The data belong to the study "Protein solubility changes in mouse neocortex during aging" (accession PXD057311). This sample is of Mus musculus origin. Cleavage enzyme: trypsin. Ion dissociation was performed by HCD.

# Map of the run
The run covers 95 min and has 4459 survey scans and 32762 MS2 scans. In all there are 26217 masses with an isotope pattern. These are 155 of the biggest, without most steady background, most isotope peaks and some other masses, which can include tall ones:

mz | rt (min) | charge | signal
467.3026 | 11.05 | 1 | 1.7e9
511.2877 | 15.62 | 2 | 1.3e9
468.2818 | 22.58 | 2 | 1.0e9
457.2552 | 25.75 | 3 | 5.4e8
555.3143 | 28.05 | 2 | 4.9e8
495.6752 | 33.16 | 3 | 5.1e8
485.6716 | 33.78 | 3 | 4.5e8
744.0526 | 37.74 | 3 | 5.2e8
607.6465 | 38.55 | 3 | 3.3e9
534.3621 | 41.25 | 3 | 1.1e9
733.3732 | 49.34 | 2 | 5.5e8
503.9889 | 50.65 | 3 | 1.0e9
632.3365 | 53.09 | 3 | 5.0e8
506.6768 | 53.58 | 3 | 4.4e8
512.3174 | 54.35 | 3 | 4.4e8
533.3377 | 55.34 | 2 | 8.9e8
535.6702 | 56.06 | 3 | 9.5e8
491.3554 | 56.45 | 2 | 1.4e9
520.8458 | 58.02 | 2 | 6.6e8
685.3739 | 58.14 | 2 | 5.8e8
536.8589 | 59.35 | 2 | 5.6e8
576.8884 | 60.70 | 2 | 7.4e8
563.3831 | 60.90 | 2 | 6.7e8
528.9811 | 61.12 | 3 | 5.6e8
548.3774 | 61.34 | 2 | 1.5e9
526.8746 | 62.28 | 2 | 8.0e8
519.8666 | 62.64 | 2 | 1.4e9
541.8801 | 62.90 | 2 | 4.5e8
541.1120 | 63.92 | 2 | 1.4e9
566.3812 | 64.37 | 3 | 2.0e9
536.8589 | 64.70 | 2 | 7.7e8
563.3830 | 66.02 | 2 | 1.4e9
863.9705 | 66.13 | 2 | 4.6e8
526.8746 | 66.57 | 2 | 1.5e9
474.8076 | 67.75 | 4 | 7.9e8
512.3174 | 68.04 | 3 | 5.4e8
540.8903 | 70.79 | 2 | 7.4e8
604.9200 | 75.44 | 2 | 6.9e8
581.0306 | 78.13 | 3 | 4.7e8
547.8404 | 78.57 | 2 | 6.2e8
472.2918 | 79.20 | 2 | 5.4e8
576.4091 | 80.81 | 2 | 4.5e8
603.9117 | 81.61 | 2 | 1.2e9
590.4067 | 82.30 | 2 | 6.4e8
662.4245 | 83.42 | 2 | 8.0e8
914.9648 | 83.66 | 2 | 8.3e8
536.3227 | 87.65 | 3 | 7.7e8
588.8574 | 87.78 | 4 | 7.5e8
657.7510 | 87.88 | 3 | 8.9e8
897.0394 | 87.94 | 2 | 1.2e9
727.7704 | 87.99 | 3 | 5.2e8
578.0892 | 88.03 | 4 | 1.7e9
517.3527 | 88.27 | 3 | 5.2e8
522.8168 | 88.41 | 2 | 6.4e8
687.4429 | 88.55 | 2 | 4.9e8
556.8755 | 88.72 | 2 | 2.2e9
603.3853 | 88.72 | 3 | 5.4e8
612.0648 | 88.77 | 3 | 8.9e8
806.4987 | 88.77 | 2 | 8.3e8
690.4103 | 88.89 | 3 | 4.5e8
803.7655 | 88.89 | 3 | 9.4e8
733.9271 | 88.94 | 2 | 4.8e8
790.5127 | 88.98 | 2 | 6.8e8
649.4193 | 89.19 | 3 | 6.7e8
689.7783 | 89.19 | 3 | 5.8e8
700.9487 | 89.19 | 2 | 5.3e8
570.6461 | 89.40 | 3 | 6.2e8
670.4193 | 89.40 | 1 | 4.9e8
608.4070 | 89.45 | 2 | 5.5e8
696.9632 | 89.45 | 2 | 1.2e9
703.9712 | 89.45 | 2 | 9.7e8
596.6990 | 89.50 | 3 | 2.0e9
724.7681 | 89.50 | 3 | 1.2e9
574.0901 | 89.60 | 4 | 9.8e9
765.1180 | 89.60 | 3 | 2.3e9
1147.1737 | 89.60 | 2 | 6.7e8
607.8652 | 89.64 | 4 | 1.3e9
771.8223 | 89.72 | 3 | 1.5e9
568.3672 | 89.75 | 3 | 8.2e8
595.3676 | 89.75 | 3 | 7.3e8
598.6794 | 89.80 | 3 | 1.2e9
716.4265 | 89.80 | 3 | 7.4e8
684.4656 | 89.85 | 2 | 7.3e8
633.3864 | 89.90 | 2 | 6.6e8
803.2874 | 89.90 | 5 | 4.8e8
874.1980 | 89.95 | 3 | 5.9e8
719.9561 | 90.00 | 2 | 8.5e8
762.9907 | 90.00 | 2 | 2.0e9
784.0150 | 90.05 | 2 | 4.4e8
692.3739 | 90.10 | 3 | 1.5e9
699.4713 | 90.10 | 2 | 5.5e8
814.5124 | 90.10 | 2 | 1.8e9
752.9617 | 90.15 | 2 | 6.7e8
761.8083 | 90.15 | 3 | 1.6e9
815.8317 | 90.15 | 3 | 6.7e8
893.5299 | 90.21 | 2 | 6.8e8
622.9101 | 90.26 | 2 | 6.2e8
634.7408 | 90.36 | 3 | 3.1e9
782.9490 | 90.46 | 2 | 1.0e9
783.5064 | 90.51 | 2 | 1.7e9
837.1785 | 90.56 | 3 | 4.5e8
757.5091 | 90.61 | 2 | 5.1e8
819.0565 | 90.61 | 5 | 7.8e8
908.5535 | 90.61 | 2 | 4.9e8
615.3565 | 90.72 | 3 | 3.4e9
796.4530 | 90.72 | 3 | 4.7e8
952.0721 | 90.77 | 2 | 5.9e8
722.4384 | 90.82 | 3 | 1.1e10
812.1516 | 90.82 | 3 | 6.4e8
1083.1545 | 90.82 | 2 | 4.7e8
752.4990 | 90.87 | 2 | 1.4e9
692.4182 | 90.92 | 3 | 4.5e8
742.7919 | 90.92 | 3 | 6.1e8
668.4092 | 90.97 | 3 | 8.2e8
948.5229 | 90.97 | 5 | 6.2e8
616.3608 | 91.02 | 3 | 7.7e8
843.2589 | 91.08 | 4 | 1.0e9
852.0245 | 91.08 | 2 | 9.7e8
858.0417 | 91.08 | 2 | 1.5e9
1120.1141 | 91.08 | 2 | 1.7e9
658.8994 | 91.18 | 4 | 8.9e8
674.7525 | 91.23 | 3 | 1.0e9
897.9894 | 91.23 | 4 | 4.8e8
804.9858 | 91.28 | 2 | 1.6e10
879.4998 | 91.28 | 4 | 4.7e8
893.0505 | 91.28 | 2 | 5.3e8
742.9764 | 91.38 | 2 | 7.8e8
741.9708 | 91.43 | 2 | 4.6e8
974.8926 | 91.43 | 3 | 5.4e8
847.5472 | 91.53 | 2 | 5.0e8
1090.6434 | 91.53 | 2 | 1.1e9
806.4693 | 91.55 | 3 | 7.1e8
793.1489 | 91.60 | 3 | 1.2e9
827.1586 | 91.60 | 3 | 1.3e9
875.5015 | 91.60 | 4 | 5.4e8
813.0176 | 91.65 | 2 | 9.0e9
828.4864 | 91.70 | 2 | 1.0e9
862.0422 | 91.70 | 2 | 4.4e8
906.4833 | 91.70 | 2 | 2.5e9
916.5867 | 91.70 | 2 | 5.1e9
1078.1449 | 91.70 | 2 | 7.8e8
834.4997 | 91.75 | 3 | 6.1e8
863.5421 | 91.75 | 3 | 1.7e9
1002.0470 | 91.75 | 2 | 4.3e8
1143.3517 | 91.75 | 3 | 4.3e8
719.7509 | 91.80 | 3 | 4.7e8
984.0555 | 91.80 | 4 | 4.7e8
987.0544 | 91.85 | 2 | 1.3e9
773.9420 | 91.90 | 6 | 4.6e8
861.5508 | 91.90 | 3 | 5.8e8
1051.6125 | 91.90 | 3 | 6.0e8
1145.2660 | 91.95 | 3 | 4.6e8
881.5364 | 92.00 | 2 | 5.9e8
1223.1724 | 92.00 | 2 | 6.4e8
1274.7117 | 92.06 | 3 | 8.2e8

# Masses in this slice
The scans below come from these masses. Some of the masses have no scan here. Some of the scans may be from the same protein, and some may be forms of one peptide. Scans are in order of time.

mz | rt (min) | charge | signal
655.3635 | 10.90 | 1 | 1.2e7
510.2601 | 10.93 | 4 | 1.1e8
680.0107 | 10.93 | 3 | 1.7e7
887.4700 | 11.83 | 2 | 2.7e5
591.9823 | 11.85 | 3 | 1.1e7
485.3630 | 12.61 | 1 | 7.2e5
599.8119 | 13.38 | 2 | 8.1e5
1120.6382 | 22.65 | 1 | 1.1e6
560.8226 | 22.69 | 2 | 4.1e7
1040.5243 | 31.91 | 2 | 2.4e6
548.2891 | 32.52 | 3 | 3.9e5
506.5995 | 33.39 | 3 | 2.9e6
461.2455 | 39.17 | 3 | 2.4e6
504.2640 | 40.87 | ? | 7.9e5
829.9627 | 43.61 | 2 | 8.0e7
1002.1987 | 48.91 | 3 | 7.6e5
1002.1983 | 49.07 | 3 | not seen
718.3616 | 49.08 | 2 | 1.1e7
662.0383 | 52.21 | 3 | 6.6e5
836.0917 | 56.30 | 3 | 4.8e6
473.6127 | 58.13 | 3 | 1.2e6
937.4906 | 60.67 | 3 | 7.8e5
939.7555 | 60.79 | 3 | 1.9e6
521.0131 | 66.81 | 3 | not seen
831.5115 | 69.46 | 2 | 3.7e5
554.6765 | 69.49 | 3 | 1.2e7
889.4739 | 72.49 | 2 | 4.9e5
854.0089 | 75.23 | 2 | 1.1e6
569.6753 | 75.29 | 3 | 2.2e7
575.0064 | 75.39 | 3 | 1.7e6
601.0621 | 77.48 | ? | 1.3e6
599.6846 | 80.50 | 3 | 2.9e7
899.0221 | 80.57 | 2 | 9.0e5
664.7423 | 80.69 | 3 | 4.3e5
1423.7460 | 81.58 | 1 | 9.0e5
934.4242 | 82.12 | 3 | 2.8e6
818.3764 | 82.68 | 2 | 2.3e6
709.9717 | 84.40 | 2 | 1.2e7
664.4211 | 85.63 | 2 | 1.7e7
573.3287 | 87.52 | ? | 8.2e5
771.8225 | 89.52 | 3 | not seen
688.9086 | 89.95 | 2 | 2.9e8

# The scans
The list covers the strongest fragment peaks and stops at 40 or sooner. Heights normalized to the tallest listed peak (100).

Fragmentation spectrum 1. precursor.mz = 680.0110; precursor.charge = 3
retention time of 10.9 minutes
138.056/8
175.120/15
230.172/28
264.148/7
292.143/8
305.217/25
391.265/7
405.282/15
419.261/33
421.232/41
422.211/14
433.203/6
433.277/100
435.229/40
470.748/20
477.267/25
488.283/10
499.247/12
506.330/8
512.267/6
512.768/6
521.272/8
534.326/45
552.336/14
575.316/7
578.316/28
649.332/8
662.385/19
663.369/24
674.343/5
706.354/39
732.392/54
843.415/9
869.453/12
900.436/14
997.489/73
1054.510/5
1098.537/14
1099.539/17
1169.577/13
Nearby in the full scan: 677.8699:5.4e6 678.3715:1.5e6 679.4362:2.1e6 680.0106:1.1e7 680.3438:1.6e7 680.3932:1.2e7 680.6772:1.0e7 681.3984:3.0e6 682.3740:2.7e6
Candidate peptides:
1. [+304.2071]-GDTPGHATPGHGGATSSAR, 0.99
From: Splicing factor 3B subunit 1 (Sf3b1, Q99NB9)
Marked peaks: 175.120 (y1), 521.272 (y5), 649.332 (y7), 706.354 (y8), 843.415 (y9), 422.211 (y9^2+), 900.436 (y10), 997.489 (y11), 499.247 (y11^2+), 1098.537 (y12), 1169.577 (y13), 477.267 (b2), 578.316 (b3), 732.392 (b5), 869.453 (b6), 435.229 (b6^2+), 470.748 (b7^2+), 512.267 (b8-18^2+), 292.143 (internal PGH), 305.217 (cleaved tag), 512.768 (b8-18^2+ iso1), 1099.539 (y12 iso1)

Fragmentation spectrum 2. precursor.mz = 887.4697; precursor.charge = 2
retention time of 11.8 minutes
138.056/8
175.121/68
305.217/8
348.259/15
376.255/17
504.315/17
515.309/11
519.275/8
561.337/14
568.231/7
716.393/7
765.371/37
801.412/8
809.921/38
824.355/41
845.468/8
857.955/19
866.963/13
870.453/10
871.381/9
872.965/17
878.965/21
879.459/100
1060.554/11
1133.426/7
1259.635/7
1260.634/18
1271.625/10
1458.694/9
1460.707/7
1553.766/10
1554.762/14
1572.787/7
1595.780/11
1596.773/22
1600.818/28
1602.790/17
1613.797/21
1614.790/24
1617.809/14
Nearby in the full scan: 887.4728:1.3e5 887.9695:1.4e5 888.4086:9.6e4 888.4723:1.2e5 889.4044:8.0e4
Candidate peptides:
1. [+304.2071]-AQGPSGQEAESPRR, 0.90
From: Protein bassoon (Bsn, O88737)
Marked peaks: 175.121 (y1), 515.309 (y4), 376.255 (b1), 504.315 (b2), 561.337 (b3), 1259.635 (b10), 348.259 (a1), 878.965 (prec-17^2+), 305.217 (cleaved tag)

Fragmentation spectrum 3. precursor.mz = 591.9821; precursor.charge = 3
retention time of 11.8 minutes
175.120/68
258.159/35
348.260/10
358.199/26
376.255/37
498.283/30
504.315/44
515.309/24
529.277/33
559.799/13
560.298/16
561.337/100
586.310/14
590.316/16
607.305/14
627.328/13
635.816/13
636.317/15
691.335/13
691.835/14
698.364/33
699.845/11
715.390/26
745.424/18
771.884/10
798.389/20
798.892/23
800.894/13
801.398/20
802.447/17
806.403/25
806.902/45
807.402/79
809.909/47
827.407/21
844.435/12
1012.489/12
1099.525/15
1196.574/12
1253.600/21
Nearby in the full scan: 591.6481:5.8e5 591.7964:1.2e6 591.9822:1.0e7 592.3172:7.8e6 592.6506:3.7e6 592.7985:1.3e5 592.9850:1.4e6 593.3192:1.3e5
Same neutral mass as scan 2, in a different charge state and at about the same time. Recurring here: that scan's b1, b2, b3, y1 and y4.
Candidate peptides:
1. [+304.2071]-AQGPSGQEAESPRR, 0.99
From: Protein bassoon (Bsn, O88737)
Marked peaks: 175.120 (y1), 515.309 (y4), 258.159 (y4^2+), 715.390 (y6), 358.199 (y6^2+), 844.435 (y7), 607.305 (y11^2+), 635.816 (y12^2+), 699.845 (y13^2+), 376.255 (b1), 504.315 (b2), 561.337 (b3), 745.424 (b5), 802.447 (b6), 498.283 (y4-17), 627.328 (y5-17), 698.364 (y6-17), 827.407 (y7-17), 1012.489 (y9-17), 1099.525 (y10-17), 1196.574 (y11-17), 1253.600 (y12-17), 691.335 (y13-17^2+), 348.260 (a1), 586.310 (prec-17^3+), 636.317 (y12^2+ iso1), 691.835 (y13-17^2+ iso1)

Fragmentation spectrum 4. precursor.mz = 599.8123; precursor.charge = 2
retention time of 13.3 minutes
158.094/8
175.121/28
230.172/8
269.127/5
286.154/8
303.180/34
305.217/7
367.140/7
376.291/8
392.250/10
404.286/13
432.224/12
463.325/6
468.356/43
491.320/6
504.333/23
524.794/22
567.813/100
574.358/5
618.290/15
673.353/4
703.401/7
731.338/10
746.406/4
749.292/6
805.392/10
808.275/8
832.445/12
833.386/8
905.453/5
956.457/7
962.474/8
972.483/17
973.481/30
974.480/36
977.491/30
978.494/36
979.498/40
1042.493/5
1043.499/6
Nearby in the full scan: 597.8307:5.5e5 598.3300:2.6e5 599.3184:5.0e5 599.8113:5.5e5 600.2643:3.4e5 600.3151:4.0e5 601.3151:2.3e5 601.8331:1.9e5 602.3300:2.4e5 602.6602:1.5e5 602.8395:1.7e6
Candidate peptides:
1. [+304.2071]-VSM[+15.9949]EEQR, 0.99
From: Isoform Rpn10B of 26S proteasome non-ATPase regulatory subunit 4 (Psmd4, O35226-2) (or a close relative)
Marked peaks: 175.121 (y1), 303.180 (y2), 432.224 (y3), 404.286 (b1), 491.320 (b2), 158.094 (y1-17), 286.154 (y2-17), 731.338 (y6-64), 574.358 (b3-64), 703.401 (b4-64), 832.445 (b5-64), 376.291 (a1), 463.325 (a2), 567.813 (prec-64^2+), 305.217 (cleaved tag)

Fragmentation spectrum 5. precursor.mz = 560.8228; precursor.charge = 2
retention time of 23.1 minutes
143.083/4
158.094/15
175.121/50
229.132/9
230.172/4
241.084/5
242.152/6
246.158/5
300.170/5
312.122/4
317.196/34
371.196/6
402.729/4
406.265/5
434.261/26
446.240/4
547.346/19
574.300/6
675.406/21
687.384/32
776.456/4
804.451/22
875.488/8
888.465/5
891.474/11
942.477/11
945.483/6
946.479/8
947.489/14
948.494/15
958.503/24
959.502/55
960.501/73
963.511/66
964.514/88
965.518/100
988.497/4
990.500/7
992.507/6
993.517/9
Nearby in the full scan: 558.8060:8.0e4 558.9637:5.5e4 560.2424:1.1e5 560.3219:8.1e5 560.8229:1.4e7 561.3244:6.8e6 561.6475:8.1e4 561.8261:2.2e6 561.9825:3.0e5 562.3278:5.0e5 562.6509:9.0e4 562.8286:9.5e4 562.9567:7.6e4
Candidate peptides:
1. [+304.2071]-ELQEAAR, 0.99
From: Drebrin-like protein (Dbnl, Q62418)
Marked peaks: 175.121 (y1), 246.158 (y2), 317.196 (y3), 446.240 (y4), 574.300 (y5), 687.384 (y6), 434.261 (b1), 547.346 (b2), 675.406 (b3), 804.451 (b4), 875.488 (b5), 158.094 (y1-17), 229.132 (y2-17), 300.170 (y3-17), 406.265 (a1), 776.456 (a4), 371.196 (internal LQE)

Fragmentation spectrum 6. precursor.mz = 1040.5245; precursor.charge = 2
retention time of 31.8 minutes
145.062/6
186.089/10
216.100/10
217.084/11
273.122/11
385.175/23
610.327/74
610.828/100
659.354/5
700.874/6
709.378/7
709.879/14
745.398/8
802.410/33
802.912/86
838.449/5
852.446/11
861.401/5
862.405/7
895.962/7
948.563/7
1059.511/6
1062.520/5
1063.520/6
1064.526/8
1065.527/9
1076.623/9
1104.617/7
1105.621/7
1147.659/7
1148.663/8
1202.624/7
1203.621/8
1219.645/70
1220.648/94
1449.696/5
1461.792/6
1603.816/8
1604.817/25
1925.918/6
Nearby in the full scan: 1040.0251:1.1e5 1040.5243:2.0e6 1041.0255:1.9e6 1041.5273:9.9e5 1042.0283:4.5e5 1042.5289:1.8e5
Candidate peptides:
1. [+304.2071]-RAQTGSAGADPTADVSGQS, 0.60
From: CLIP-associating protein 2 (Clasp2, Q8BRT1), if the peptide is right
Marked peaks: 861.401 (y9), 1104.617 (b9), 1219.645 (b10), 610.327 (b10^2+), 709.378 (b12^2+), 1603.816 (b14), 802.410 (b14^2+), 216.100 (y2-18), 217.084 (y2-17), 273.122 (y3-18), 1202.624 (b10-17), 1076.623 (a9), 385.175 (internal ADPT), 610.828 (b10^2+ iso1), 1105.621 (b9 iso1), 1203.621 (b10-17 iso1), 1220.648 (b10 iso1)

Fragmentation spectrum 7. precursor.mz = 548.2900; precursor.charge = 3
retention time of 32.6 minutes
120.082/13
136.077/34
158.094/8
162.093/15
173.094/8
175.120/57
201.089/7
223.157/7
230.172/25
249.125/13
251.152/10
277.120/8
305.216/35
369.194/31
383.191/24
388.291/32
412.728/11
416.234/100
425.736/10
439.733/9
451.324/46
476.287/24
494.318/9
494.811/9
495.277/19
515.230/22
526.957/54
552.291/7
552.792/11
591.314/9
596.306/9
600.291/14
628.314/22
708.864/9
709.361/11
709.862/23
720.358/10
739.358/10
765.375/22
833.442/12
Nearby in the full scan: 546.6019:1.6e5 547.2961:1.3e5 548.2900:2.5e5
Candidate peptides:
1. [+304.2071]-M[+15.9949]SDRLEDTSLR, 0.99
From: Rab11 family-interacting protein 4 (Rab11fip4, Q8BQP8)
Marked peaks: 175.120 (y1), 476.287 (y4), 591.314 (y5), 720.358 (y6), 833.442 (y7), 495.277 (y8^2+), 552.792 (y9^2+), 596.306 (y10^2+), 158.094 (y1-17), 526.957 (prec-64^3+), 305.216 (cleaved tag)

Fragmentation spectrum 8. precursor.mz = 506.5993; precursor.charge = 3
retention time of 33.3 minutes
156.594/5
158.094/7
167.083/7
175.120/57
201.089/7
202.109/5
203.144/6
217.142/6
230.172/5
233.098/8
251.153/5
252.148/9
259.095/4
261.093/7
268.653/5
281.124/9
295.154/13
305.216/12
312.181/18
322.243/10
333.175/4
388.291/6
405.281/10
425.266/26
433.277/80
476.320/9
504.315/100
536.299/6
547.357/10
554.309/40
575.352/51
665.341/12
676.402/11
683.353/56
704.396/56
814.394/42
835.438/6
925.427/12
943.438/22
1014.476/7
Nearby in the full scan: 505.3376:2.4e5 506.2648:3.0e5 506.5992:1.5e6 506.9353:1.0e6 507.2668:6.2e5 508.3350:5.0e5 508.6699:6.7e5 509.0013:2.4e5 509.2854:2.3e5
Candidate peptides:
1. [+304.2071]-QAAEMEELHR, 0.99
From: Protein bassoon (Bsn, O88737) (or a close relative)
Marked peaks: 175.120 (y1), 312.181 (y2), 156.594 (y2^2+), 425.266 (y3), 554.309 (y4), 683.353 (y5), 814.394 (y6), 943.438 (y7), 1014.476 (y8), 433.277 (b1), 504.315 (b2), 575.352 (b3), 704.396 (b4), 835.438 (b5), 158.094 (y1-17), 295.154 (y2-17), 536.299 (y4-18), 268.653 (y4-18^2+), 665.341 (y5-18), 333.175 (y5-18^2+), 925.427 (y7-18), 405.281 (a1), 476.320 (a2), 547.357 (a3), 676.402 (a4), 201.089 (internal AE), 233.098 (internal EM-28), 251.153 (internal LH), 259.095 (internal EE), 261.093 (internal EM), 305.216 (cleaved tag)

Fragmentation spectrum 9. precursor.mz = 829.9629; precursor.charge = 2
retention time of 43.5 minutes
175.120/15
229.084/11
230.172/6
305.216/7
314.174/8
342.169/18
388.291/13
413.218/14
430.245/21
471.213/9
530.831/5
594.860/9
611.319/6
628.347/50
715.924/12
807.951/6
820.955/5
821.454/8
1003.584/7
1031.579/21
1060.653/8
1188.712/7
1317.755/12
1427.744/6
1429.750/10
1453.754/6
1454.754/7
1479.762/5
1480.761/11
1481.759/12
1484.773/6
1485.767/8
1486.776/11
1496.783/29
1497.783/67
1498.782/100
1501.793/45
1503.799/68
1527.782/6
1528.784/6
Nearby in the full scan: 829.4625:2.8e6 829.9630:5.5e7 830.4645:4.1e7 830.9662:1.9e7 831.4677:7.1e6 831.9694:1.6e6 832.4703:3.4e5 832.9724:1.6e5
Candidate peptides:
1. [+42.0106]-GEIEQK[+304.2071]PTPASR, 0.99
From: FERM, ARHGEF and pleckstrin domain-containing protein 1 (Farp1, F8VPU2)
Marked peaks: 175.120 (y1), 430.245 (y4), 628.347 (y6), 1060.653 (y7), 530.831 (y7^2+), 1188.712 (y8), 594.860 (y8^2+), 1317.755 (y9), 715.924 (y10^2+), 229.084 (b2), 342.169 (b3), 471.213 (b4), 1031.579 (b6), 413.218 (y4-17), 611.319 (y6-17), 314.174 (a3), 1003.584 (a6), 820.955 (prec-18^2+), 821.454 (prec-17^2+), 305.216 (cleaved tag)

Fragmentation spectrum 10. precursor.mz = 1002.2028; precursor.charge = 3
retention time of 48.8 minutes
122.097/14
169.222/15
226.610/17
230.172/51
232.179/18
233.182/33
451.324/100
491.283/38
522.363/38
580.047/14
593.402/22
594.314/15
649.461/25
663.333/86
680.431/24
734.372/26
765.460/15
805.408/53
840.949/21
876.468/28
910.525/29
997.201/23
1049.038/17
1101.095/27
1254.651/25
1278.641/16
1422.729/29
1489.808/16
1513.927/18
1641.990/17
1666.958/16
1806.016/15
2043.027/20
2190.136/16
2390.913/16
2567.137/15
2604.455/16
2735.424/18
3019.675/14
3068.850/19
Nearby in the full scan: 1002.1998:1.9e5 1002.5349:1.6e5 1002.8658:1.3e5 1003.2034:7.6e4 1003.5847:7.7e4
Candidate peptides:
1. [+304.2071]-GEGDAAPSEEK[+304.2071]AGSAETESAAK[+304.2071], 0.90
From: Neuromodulin (Gap43, P06837)
Marked peaks: 451.324 (y1), 522.363 (y2), 593.402 (y3), 680.431 (y4), 910.525 (y6), 1254.651 (y10), 491.283 (b2), 663.333 (b4), 734.372 (b5), 805.408 (b6)

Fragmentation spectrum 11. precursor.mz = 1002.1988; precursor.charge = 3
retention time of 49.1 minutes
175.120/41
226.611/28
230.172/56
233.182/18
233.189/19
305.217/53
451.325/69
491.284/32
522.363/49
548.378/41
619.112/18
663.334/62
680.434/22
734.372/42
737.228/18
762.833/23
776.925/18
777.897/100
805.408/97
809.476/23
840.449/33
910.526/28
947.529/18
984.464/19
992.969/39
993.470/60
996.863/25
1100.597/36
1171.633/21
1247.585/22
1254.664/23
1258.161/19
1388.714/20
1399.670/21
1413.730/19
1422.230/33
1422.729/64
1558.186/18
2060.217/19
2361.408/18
The same precursor as scan 10 and at about the same time. Recurring here: that scan's b4, b5, b6, y1, y2, y4, y6 and y10.
Candidate peptides:
1. [+304.2071]-GEGDAAPSEEK[+304.2071]AGSAETESAAK[+304.2071], 0.99
From: Neuromodulin (Gap43, P06837)
Marked peaks: 451.325 (y1), 522.363 (y2), 680.434 (y4), 809.476 (y5), 910.526 (y6), 1254.664 (y10), 1100.597 (y16^2+), 1171.633 (y18^2+), 491.284 (b2), 663.334 (b4), 734.372 (b5), 805.408 (b6), 1247.585 (b10), 840.449 (b11^2+), 305.217 (cleaved tag)

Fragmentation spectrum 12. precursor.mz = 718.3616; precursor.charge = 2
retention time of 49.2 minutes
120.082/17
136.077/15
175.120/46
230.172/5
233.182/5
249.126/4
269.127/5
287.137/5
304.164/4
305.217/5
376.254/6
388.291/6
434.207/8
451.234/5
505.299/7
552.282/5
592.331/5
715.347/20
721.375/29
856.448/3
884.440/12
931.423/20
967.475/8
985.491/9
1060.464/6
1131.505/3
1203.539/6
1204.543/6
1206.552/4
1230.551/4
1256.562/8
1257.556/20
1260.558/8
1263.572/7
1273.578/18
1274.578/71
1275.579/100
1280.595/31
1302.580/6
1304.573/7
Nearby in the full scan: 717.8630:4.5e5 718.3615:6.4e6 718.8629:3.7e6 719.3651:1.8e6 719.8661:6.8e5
Candidate peptides:
1. [+304.2071]-AESEYTFER, 0.99
From: FERM, ARHGEF and pleckstrin domain-containing protein 1 (Farp1, F8VPU2)
Marked peaks: 175.120 (y1), 304.164 (y2), 451.234 (y3), 552.282 (y4), 715.347 (y5), 931.423 (y7), 1060.464 (y8), 376.254 (b1), 505.299 (b2), 592.331 (b3), 721.375 (b4), 884.440 (b5), 985.491 (b6), 287.137 (y2-17), 434.207 (y3-17), 967.475 (b6-18), 856.448 (a5), 249.126 (internal TF), 120.082 (F immonium), 136.077 (Y immonium), 305.217 (cleaved tag)

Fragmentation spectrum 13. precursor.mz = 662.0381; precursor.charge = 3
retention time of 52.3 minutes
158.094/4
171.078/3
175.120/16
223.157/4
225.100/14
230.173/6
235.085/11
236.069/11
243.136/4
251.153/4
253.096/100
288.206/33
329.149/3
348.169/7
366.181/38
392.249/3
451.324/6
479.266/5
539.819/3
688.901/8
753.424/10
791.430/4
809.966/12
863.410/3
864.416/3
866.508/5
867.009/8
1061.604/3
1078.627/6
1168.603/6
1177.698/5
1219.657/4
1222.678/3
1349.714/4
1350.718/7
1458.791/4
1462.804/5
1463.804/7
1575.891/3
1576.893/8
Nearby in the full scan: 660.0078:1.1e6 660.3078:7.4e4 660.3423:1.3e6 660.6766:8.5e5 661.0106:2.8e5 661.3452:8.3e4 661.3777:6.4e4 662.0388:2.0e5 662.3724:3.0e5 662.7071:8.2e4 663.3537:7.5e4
Candidate peptides:
1. [+304.2071]-ESSLPRTQQHLDLR, 0.55
2. [+304.2071]-SGDEPGRPRSRGPVGR, 0.05
More than one peptide fits the precursor and some of the fragments.
From: MKIAA0230 protein (Pxdn, Q80U60), if the peptide is right
Marked peaks (top candidate): 175.120 (y1), 288.206 (y2), 688.901 (y11^2+), 1463.804 (y12), 791.430 (b11^2+), 158.094 (y1-17), 479.266 (b6-17^2+)

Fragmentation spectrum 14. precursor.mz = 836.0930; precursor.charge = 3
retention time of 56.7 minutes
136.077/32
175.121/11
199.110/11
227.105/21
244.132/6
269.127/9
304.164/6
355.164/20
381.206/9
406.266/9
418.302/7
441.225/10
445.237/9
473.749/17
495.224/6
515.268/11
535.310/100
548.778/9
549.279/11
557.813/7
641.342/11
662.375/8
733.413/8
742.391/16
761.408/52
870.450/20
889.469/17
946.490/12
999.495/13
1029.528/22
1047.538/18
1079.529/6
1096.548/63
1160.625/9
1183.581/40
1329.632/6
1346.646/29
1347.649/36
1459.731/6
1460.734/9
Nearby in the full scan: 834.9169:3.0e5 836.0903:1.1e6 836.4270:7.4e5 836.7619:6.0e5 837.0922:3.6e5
Candidate peptides:
1. [+304.2071]-TEPEQGTLYSPEQTSLHER, 0.99
From: Plakophilin-4 (Pkp4, Q3UIX3)
Marked peaks: 175.121 (y1), 304.164 (y2), 441.225 (y3), 641.342 (y5), 742.391 (y6), 870.450 (y7), 999.495 (y8), 1096.548 (y9), 548.778 (y9^2+), 1183.581 (y10), 1346.646 (y11), 1459.731 (y12), 406.266 (b1), 535.310 (b2), 761.408 (b4), 889.469 (b5), 946.490 (b6), 1047.538 (b7), 1160.625 (b8), 1079.529 (y9-17), 1029.528 (b7-18), 733.413 (a4), 199.110 (internal EP-28), 227.105 (internal EP), 355.164 (internal PEQ), 136.077 (Y immonium), 549.279 (y9^2+ iso1), 1347.649 (y11 iso1), 1460.734 (y12 iso1)

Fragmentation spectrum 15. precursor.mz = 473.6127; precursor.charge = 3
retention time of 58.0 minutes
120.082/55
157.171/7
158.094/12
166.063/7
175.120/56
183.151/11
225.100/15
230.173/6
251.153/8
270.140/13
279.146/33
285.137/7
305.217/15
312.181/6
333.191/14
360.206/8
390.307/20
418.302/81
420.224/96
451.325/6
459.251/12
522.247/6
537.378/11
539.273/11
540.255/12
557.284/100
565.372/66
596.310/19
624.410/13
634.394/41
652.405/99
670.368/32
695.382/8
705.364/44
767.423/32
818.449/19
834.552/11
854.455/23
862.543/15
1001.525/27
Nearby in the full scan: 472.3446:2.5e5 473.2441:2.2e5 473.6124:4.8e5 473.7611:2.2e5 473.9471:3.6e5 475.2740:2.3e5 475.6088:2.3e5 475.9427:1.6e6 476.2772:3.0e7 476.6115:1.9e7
Candidate peptides:
1. [+304.2071]-LFSPLHSGTR, 0.99
From: Histone-lysine N-methyltransferase 2A (Kmt2a, P55200)
Marked peaks: 175.120 (y1), 333.191 (y3), 420.224 (y4), 557.284 (y5), 279.146 (y5^2+), 670.368 (y6), 767.423 (y7), 854.455 (y8), 1001.525 (y9), 418.302 (b1), 565.372 (b2), 652.405 (b3), 862.543 (b5), 158.094 (y1-17), 539.273 (y5-18), 540.255 (y5-17), 270.140 (y5-18^2+), 634.394 (b3-18), 390.307 (a1), 537.378 (a2), 624.410 (a3), 834.552 (a5), 225.100 (internal HS), 251.153 (internal LH), 120.082 (F immonium), 305.217 (cleaved tag)

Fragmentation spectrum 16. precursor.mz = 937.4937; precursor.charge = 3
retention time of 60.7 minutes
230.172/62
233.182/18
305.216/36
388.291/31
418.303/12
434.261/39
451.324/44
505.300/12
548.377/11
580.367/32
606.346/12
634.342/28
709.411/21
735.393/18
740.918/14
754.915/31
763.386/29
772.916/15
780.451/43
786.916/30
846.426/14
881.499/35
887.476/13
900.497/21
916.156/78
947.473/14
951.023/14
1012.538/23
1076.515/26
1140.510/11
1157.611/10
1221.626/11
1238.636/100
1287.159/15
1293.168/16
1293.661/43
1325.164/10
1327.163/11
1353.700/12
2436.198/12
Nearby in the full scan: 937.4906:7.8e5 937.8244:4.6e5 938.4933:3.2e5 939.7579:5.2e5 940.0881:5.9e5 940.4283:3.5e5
Candidate peptides:
1. [+304.2071]-EAEEM[+15.9949]TEK[+304.2071]PEMTAEEK[+304.2071], 0.90
From: Cilia- and flagella-associated protein 36 (Cfap36, Q8C6E0)
Marked peaks: 451.324 (y1), 580.367 (y2), 709.411 (y3), 780.451 (y4), 881.499 (y5), 1012.538 (y6), 1238.636 (y8), 900.497 (y10^2+), 951.023 (y11^2+), 434.261 (b1), 505.300 (b2), 634.342 (b3), 763.386 (b4), 1140.510 (b7), 786.916 (b8^2+), 846.426 (b5-64), 947.473 (b6-64), 1076.515 (b7-64), 606.346 (a3), 735.393 (a4), 916.156 (prec-64^3+), 305.216 (cleaved tag)

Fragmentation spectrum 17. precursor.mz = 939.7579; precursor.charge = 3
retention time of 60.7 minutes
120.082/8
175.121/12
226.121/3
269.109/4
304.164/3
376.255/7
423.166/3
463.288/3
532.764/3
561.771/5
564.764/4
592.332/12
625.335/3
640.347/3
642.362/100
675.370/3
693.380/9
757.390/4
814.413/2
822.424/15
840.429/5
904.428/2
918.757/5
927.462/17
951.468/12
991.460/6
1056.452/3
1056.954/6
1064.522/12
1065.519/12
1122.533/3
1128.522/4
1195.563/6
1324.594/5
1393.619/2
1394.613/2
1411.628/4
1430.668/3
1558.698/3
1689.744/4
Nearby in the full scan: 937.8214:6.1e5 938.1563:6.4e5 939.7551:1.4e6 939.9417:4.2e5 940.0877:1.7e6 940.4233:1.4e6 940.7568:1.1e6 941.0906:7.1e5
Candidate peptides:
1. [+304.2071]-ASETEENGSDSFMHSM[+15.9949]DPQLER, 0.99
From: Dynamin-1 (Dnm1, P39053)
Marked peaks: 175.121 (y1), 304.164 (y2), 642.362 (y5), 757.390 (y6), 904.428 (y7), 991.460 (y8), 1128.522 (y9), 564.764 (y9^2+), 376.255 (b1), 463.288 (b2), 592.332 (b3), 693.380 (b4), 822.424 (b5), 951.468 (b6), 1065.519 (b7), 1122.533 (b8), 1324.594 (b10), 1411.628 (b11), 1558.698 (b12), 1689.744 (b13), 625.335 (y5-17), 840.429 (y7-64), 927.462 (y8-64), 1064.522 (y9-64), 532.764 (y9-64^2+), 1195.563 (y10-64), 675.370 (b4-18), 1393.619 (b11-18), 1394.613 (b11-17), 226.121 (internal PQ), 269.109 (internal MH), 120.082 (F immonium)

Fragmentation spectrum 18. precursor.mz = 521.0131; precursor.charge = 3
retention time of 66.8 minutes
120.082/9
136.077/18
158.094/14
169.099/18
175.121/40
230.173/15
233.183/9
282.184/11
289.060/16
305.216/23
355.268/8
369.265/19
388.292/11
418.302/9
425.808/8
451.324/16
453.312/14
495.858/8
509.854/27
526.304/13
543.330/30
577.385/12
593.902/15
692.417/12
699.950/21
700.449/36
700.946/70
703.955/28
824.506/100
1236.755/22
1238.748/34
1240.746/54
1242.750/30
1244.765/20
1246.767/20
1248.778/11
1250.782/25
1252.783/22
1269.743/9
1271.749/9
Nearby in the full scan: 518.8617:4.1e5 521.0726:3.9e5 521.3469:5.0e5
Candidate peptides:
1. [+304.2071]-K[+304.2071]PALPALSR, 0.99
From: Mitochondrial fission regulator 1-like (Mtfr1l, Q9CWE0)
Marked peaks: 175.121 (y1), 543.330 (y5), 824.506 (y8), 369.265 (b1^2+), 453.312 (b3^2+), 509.854 (b4^2+), 593.902 (b6^2+), 158.094 (y1-17), 526.304 (y5-17), 282.184 (internal PAL), 305.216 (cleaved tag)

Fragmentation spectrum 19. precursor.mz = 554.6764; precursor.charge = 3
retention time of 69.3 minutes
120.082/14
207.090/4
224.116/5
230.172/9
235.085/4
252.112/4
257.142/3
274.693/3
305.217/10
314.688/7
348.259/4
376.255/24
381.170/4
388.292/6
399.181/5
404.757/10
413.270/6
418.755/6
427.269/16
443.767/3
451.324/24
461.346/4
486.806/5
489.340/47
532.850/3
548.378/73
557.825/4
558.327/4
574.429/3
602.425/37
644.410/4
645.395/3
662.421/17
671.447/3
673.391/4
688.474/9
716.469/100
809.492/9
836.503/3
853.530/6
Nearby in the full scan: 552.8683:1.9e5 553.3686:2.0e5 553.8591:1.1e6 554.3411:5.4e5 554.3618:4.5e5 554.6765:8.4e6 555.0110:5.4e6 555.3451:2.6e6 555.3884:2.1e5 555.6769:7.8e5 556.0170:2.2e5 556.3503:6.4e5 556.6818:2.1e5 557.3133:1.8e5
Candidate peptides:
1. [+304.2071]-AIINHFNPK[+304.2071], 0.99
From: Armadillo-like helical domain-containing protein 3 (Armh3, Q6PD19)
Marked peaks: 451.324 (y1), 548.378 (y2), 274.693 (y2^2+), 662.421 (y3), 809.492 (y4), 376.255 (b1), 489.340 (b2), 602.425 (b3), 716.469 (b4), 853.530 (b5), 427.269 (b5^2+), 557.825 (b7^2+), 644.410 (y3-18), 645.395 (y3-17), 836.503 (b5-17), 418.755 (b5-17^2+), 348.259 (a1), 461.346 (a2), 574.429 (a3), 688.474 (a4), 224.116 (internal NH-28), 252.112 (internal NH), 399.181 (internal NHF), 120.082 (F immonium), 305.217 (cleaved tag), 558.327 (b7^2+ iso1)

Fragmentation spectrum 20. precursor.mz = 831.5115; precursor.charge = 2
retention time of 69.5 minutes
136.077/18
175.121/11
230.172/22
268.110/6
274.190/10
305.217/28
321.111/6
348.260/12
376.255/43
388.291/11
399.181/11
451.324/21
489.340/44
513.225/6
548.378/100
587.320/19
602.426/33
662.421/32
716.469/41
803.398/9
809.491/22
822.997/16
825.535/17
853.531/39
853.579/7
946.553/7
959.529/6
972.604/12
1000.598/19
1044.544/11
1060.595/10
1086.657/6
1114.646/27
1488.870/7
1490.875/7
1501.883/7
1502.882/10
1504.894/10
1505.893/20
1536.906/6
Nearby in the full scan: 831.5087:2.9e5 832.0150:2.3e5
The same neutral mass as scan 19, in a different charge state and at about the same time. Recurring here: scan 19's b2, b3, b4, b5, y1, y2, y3 and y4.
Candidate peptides:
1. [+304.2071]-AIINHFNPK[+304.2071], 0.99
From: Armadillo-like helical domain-containing protein 3 (Armh3, Q6PD19)
Marked peaks: 451.324 (y1), 548.378 (y2), 662.421 (y3), 809.491 (y4), 946.553 (y5), 1060.595 (y6), 376.255 (b1), 489.340 (b2), 602.426 (b3), 716.469 (b4), 853.531 (b5), 1000.598 (b6), 1114.646 (b7), 348.260 (a1), 825.535 (a5), 972.604 (a6), 822.997 (prec-17^2+), 399.181 (internal NHF), 513.225 (internal NHFN), 305.217 (cleaved tag)

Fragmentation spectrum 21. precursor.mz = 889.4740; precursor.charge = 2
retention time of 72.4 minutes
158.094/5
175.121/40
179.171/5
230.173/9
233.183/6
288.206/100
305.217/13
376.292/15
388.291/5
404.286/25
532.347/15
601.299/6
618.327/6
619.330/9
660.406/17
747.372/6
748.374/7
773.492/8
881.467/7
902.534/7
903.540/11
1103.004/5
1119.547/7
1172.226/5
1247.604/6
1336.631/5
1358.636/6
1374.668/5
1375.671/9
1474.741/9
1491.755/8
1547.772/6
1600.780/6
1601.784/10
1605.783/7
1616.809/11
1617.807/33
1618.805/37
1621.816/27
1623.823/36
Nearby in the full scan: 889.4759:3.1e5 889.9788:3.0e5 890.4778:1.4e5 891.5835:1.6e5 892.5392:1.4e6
Candidate peptides:
1. [+304.2071]-VQQLEEENTDLR, 0.99
From: Rab11 family-interacting protein 4 (Rab11fip4, Q8BQP8)
Marked peaks: 175.121 (y1), 288.206 (y2), 618.327 (y5), 747.372 (y6), 1374.668 (y11), 404.286 (b1), 532.347 (b2), 660.406 (b3), 773.492 (b4), 902.534 (b5), 158.094 (y1-17), 601.299 (y5-17), 376.292 (a1), 305.217 (cleaved tag), 1375.671 (y11 iso1)

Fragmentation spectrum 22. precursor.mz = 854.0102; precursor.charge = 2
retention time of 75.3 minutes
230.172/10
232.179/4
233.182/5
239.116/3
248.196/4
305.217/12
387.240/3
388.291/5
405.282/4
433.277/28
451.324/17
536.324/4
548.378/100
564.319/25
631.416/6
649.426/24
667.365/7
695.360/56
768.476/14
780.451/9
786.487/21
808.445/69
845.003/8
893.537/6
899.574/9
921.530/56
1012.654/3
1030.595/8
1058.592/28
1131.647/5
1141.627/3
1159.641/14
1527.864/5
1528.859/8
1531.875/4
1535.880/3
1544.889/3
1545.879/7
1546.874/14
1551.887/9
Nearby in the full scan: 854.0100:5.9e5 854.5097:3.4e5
Candidate peptides:
1. [+304.2071]-QMMLIHTPK[+304.2071], 0.99
From: ATP synthase F(0) complex subunit a (Mtatp6, P00848)
Marked peaks: 451.324 (y1), 548.378 (y2), 649.426 (y3), 786.487 (y4), 899.574 (y5), 1012.654 (y6), 433.277 (b1), 564.319 (b2), 695.360 (b3), 808.445 (b4), 921.530 (b5), 1058.592 (b6), 1159.641 (b7), 631.416 (y3-18), 768.476 (y4-18), 1141.627 (b7-18), 405.282 (a1), 536.324 (a2), 667.365 (a3), 780.451 (a4), 893.537 (a5), 1030.595 (a6), 1131.647 (a7), 845.003 (prec-18^2+), 239.116 (internal HT), 305.217 (cleaved tag)

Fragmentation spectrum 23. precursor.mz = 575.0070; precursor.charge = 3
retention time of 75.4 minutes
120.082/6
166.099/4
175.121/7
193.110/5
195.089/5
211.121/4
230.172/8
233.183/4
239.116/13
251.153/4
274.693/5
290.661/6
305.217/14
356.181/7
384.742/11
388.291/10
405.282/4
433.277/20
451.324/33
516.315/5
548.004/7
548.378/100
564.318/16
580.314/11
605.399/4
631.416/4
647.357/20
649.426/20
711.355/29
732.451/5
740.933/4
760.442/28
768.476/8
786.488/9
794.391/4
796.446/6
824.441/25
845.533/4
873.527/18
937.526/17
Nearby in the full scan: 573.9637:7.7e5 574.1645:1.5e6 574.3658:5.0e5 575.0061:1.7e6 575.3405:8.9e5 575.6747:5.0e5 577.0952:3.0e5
Relative to scan 22, the neutral mass is about 15.99 Da heavier. The peaks in common include that scan's b1, y1, y2, y3 and y4. Moved by the same mass: scan 22's b2 to 580.314, b3 to 711.355, b4 to 824.441, b5 to 937.526.
Candidate peptides:
1. [+304.2071]-QM[+15.9949]MLIHTPK[+304.2071], 0.65
2. [+304.2071]-QMM[+15.9949]LIHTPK[+304.2071], 0.35
Same sequence; the site is what is uncertain.
From: ATP synthase F(0) complex subunit a (Mtatp6, P00848)
Marked peaks (top candidate): 451.324 (y1), 548.378 (y2), 274.693 (y2^2+), 649.426 (y3), 786.488 (y4), 433.277 (b1), 580.314 (b2), 711.355 (b3), 824.441 (b4), 937.526 (b5), 631.416 (y3-18), 768.476 (y4-18), 384.742 (y4-18^2+), 516.315 (b2-64), 647.357 (b3-64), 760.442 (b4-64), 873.527 (b5-64), 405.282 (a1), 796.446 (a4), 211.121 (internal HT-28), 239.116 (internal HT), 251.153 (internal IH), 305.217 (cleaved tag)

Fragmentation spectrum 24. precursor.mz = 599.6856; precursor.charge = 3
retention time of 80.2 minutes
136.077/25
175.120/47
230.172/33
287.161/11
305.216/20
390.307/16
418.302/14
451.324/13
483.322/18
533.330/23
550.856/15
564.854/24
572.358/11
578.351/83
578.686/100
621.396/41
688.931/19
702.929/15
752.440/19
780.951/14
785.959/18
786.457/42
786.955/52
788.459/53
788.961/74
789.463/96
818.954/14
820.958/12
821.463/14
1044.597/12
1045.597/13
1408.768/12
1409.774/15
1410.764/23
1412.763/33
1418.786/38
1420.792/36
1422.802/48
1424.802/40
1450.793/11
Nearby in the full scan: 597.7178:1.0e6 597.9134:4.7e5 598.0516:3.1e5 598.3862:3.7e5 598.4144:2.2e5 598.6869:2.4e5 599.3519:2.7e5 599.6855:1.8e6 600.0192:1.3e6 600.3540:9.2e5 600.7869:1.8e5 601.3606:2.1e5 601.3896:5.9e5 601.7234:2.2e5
Candidate peptides:
1. [+304.2071]-IDK[+304.2071]YLYAM[+15.9949]R, 0.99
From: Hexokinase-1 (Hk1, P17710)
Marked peaks: 175.120 (y1), 418.302 (b1), 533.330 (b2), 483.322 (b3^2+), 564.854 (b4^2+), 621.396 (b5^2+), 702.929 (b6^2+), 390.307 (a1), 578.351 (prec-64^3+), 136.077 (Y immonium), 305.216 (cleaved tag), 578.686 (prec-64^3+ iso1)

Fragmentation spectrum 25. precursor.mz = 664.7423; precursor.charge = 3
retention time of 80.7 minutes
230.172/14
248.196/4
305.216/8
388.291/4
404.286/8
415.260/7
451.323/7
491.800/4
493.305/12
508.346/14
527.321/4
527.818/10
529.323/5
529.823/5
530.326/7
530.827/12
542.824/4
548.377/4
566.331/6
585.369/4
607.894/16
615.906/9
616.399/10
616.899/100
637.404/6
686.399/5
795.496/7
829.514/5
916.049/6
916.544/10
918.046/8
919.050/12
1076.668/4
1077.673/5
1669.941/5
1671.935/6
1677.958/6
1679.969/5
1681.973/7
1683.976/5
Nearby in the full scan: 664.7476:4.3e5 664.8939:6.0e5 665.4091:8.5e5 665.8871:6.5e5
Candidate peptides:
1. [+304.2071]-MK[+304.2071]ESLSSIGK[+304.2071], 0.90
From: Protein FAM136A (Fam136a, Q9CR98)
Marked peaks: 451.323 (y1), 508.346 (y2), 795.496 (y5), 542.824 (b4^2+), 686.399 (b7^2+), 305.216 (cleaved tag)

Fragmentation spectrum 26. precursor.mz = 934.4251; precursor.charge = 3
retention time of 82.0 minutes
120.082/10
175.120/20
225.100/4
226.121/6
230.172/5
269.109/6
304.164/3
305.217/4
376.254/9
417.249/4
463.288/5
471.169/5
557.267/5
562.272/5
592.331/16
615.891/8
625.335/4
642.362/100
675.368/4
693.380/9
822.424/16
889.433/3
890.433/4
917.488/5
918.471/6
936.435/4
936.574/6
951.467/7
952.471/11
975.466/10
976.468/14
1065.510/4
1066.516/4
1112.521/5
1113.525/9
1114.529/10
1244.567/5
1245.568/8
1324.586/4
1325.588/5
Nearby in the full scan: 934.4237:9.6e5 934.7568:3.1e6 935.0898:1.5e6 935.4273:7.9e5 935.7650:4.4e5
Compared with scan 17, this peptide measures about 16.00 Da lighter. Recurring here: that scan's b4, b5, b6, b7, b10, y1, y2 and y5. Shifted by that mass: scan 17's y8 to 975.466, y9 to 1112.521.
Candidate peptides:
1. [+304.2071]-ASETEENGSDSFMHSMDPQLER, 0.99
From: Dynamin-1 (Dnm1, P39053)
Marked peaks: 175.120 (y1), 304.164 (y2), 417.249 (y3), 642.362 (y5), 975.466 (y8), 1112.521 (y9), 376.254 (b1), 463.288 (b2), 592.331 (b3), 693.380 (b4), 822.424 (b5), 951.467 (b6), 1065.510 (b7), 1324.586 (b10), 625.335 (y5-17), 675.368 (b4-18), 225.100 (internal HS), 226.121 (internal PQ), 269.109 (internal MH), 471.169 (internal HSMD), 120.082 (F immonium), 305.217 (cleaved tag), 1066.516 (b7 iso1), 1325.588 (b10 iso1)

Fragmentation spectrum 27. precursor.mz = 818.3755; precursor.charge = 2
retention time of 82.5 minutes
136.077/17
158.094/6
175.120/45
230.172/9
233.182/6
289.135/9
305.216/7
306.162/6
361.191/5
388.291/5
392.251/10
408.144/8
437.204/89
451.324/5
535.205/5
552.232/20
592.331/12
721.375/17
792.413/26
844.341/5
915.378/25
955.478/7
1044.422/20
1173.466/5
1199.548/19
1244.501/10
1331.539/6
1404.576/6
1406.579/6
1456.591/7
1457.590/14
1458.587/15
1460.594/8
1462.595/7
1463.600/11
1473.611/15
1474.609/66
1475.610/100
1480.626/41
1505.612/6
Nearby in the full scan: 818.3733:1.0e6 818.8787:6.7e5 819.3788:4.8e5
Candidate peptides:
1. [+304.2071]-SAEEAYEDMMR, 0.99
From: Protein bassoon (Bsn, O88737)
Marked peaks: 175.120 (y1), 306.162 (y2), 437.204 (y3), 552.232 (y4), 844.341 (y6), 915.378 (y7), 1044.422 (y8), 1173.466 (y9), 1244.501 (y10), 392.251 (b1), 592.331 (b3), 721.375 (b4), 792.413 (b5), 955.478 (b6), 1199.548 (b8), 158.094 (y1-17), 289.135 (y2-17), 535.205 (y4-17), 408.144 (internal YED), 136.077 (Y immonium), 305.216 (cleaved tag)

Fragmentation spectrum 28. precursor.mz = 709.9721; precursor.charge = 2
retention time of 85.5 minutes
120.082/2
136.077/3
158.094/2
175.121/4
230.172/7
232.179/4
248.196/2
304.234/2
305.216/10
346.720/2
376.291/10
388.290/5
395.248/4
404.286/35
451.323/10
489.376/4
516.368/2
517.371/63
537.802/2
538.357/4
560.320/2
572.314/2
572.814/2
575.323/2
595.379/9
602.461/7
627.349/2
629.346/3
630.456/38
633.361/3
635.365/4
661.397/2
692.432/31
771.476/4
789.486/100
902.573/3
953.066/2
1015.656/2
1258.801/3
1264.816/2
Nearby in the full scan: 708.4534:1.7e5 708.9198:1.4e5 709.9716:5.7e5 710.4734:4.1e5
Candidate peptides:
1. [+304.2071]-VLIPPGSK[+304.2071], 0.99
From: Myocyte-specific enhancer factor 2C (Mef2c, Q8CFN5)
Marked peaks: 451.323 (y1), 538.357 (y2), 595.379 (y3), 692.432 (y4), 346.720 (y4^2+), 789.486 (y5), 395.248 (y5^2+), 902.573 (y6), 1015.656 (y7), 404.286 (b1), 517.371 (b2), 630.456 (b3), 771.476 (y5-18), 376.291 (a1), 489.376 (a2), 602.461 (a3), 305.216 (cleaved tag)

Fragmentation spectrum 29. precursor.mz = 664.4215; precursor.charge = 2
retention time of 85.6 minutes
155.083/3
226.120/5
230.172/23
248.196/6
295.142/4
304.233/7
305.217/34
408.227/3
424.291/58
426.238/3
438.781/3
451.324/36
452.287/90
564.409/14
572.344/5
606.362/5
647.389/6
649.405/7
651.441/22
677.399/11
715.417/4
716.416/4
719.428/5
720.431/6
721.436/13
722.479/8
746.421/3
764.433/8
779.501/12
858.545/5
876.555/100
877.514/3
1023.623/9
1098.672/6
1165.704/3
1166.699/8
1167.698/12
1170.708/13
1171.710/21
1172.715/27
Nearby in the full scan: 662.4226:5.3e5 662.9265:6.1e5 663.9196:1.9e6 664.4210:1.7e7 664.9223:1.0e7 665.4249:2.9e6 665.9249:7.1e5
Candidate peptides:
1. [+304.2071]-FPGASLK[+304.2071], 0.99
From: Isoleucine--tRNA ligase, cytoplasmic (Iars1, Q8BU30)
Marked peaks: 451.324 (y1), 564.409 (y2), 651.441 (y3), 722.479 (y4), 779.501 (y5), 876.555 (y6), 438.781 (y6^2+), 452.287 (b1), 606.362 (b3), 677.399 (b4), 764.433 (b5), 877.514 (b6), 858.545 (y6-18), 746.421 (b5-18), 424.291 (a1), 649.405 (a4), 155.083 (internal PG), 226.120 (internal PGA), 426.238 (internal PGASL), 305.217 (cleaved tag)

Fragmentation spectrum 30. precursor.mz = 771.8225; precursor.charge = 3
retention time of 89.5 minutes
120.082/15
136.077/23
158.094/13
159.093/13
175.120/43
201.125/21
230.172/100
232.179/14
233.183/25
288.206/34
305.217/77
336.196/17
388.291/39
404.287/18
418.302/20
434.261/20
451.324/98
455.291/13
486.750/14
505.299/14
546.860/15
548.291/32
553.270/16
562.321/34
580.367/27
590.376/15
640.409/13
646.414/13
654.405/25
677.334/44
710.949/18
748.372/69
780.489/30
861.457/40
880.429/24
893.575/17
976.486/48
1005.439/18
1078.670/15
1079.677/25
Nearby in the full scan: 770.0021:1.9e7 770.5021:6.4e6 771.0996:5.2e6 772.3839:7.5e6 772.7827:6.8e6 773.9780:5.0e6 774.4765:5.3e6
Candidate peptides:
1. [+304.2071]-NK[+304.2071]LQSQLLSIEK[+304.2071], 0.99
From: Dynamin-1 (Dnm1, P39053)
Marked peaks: 451.324 (y1), 580.367 (y2), 780.489 (y4), 893.575 (y5), 546.860 (b4^2+), 590.376 (b5^2+), 654.405 (b6^2+), 710.949 (b7^2+), 305.217 (cleaved tag)

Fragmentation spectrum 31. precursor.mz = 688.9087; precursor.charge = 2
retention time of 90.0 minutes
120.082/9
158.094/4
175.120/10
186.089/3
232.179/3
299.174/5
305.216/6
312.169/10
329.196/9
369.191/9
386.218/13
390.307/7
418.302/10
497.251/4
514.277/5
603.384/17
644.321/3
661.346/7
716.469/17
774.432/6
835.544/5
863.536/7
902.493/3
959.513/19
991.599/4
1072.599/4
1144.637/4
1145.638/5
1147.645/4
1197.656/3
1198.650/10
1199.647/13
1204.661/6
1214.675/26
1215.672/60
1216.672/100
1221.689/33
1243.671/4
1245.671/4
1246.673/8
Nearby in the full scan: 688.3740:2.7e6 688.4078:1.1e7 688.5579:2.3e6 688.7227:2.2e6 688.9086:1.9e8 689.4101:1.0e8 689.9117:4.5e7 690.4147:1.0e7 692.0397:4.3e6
Candidate peptides:
1. [+304.2071]-LGQLFQGPGR, 0.99
From: Protein bassoon (Bsn, O88737)
Marked peaks: 175.120 (y1), 329.196 (y3), 386.218 (y4), 514.277 (y5), 661.346 (y6), 774.432 (y7), 902.493 (y8), 959.513 (y9), 418.302 (b1), 603.384 (b3), 716.469 (b4), 863.536 (b5), 991.599 (b6), 158.094 (y1-17), 312.169 (y3-17), 369.191 (y4-17), 497.251 (y5-17), 644.321 (y6-17), 390.307 (a1), 835.544 (a5), 299.174 (internal GQL), 120.082 (F immonium), 305.216 (cleaved tag)

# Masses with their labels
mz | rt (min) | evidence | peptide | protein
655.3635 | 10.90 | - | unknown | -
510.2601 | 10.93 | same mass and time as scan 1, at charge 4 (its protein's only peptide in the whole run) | [+304.2071]-GDTPGHATPGHGGATSSAR | Sf3b1 (rests on one peptide)
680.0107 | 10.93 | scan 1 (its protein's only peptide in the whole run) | [+304.2071]-GDTPGHATPGHGGATSSAR | Sf3b1 (rests on one peptide)
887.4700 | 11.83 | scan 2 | [+304.2071]-AQGPSGQEAESPRR | Bsn
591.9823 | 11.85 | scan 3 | [+304.2071]-AQGPSGQEAESPRR | Bsn
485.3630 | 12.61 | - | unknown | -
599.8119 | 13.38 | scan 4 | [+304.2071]-VSM[+15.9949]EEQR | Psmd4 (or a close relative)
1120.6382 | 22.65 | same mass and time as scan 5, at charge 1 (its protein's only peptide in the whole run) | [+304.2071]-ELQEAAR | Dbnl (rests on one peptide)
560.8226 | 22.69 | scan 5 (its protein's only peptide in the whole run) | [+304.2071]-ELQEAAR | Dbnl (rests on one peptide)
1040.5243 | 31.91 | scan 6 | [+304.2071]-RAQTGSAGADPTADVSGQS (uncertain) | Clasp2, if the peptide is right
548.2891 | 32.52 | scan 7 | [+304.2071]-M[+15.9949]SDRLEDTSLR | Rab11fip4
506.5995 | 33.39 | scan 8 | [+304.2071]-QAAEMEELHR | Bsn (or a close relative)
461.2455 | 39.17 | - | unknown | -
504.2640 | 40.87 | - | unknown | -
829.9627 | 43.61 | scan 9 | [+42.0106]-GEIEQK[+304.2071]PTPASR | Farp1
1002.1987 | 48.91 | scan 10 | [+304.2071]-GEGDAAPSEEK[+304.2071]AGSAETESAAK[+304.2071] | Gap43
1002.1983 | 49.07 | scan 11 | [+304.2071]-GEGDAAPSEEK[+304.2071]AGSAETESAAK[+304.2071] | Gap43
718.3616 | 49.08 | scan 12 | [+304.2071]-AESEYTFER | Farp1
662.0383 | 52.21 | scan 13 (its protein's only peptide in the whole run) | [+304.2071]-ESSLPRTQQHLDLR (uncertain) | Pxdn, if the peptide is right (rests on one peptide)
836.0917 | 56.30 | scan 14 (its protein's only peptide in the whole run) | [+304.2071]-TEPEQGTLYSPEQTSLHER | Pkp4 (rests on one peptide)
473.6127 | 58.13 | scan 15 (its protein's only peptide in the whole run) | [+304.2071]-LFSPLHSGTR | Kmt2a (rests on one peptide)
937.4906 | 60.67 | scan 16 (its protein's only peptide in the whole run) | [+304.2071]-EAEEM[+15.9949]TEK[+304.2071]PEMTAEEK[+304.2071] | Cfap36 (rests on one peptide)
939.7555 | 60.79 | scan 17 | [+304.2071]-ASETEENGSDSFMHSM[+15.9949]DPQLER | Dnm1
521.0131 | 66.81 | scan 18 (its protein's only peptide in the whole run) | [+304.2071]-K[+304.2071]PALPALSR | Mtfr1l (rests on one peptide)
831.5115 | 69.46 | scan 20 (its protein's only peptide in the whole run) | [+304.2071]-AIINHFNPK[+304.2071] | Armh3 (rests on one peptide)
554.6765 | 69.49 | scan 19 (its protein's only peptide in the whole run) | [+304.2071]-AIINHFNPK[+304.2071] | Armh3 (rests on one peptide)
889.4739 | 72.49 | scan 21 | [+304.2071]-VQQLEEENTDLR | Rab11fip4
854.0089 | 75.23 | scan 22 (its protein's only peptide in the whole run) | [+304.2071]-QMMLIHTPK[+304.2071] | Mtatp6 (rests on one peptide)
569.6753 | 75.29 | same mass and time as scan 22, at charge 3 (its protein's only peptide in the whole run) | [+304.2071]-QMMLIHTPK[+304.2071] | Mtatp6 (rests on one peptide)
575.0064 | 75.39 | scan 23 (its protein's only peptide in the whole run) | [+304.2071]-QM[+15.9949]MLIHTPK[+304.2071] (site uncertain) | Mtatp6 (rests on one peptide)
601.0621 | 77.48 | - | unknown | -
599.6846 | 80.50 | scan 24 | [+304.2071]-IDK[+304.2071]YLYAM[+15.9949]R | Hk1
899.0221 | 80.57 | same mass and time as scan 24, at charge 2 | [+304.2071]-IDK[+304.2071]YLYAM[+15.9949]R | Hk1
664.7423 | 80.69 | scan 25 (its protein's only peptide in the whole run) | [+304.2071]-MK[+304.2071]ESLSSIGK[+304.2071] | Fam136a (rests on one peptide)
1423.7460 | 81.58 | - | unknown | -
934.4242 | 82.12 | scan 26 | [+304.2071]-ASETEENGSDSFMHSMDPQLER | Dnm1
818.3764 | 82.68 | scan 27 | [+304.2071]-SAEEAYEDMMR | Bsn
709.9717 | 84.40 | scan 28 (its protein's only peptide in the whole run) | [+304.2071]-VLIPPGSK[+304.2071] | Mef2c (rests on one peptide)
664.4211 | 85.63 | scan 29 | [+304.2071]-FPGASLK[+304.2071] | Iars1
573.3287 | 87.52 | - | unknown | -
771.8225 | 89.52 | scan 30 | [+304.2071]-NK[+304.2071]LQSQLLSIEK[+304.2071] | Dnm1
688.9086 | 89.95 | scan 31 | [+304.2071]-LGQLFQGPGR | Bsn

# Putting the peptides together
- Scans 2, 3, 8, 27 and 31: 4 peptides of Protein bassoon (Bsn, O88737). These scans cover residues 111-124, 1121-1130, 1193-1203 and 2006-2015 of its 3942 residues. 1 of the peptides could also come from a close relative.
- Scans 7 and 21: 2 peptides of Rab11 family-interacting protein 4 (Rab11fip4, Q8BQP8). These scans cover residues 425-436 and 456-466 of its 635 residues.
- Scans 9 and 12: 2 peptides of FERM, ARHGEF and pleckstrin domain-containing protein 1 (Farp1, F8VPU2). These scans cover residues 2-13 and 1014-1022 of its 1048 residues.
- Scans 17, 26 and 30: 2 peptides of Dynamin-1 (Dnm1, P39053). These scans cover residues 298-309 and 636-657 of its 867 residues.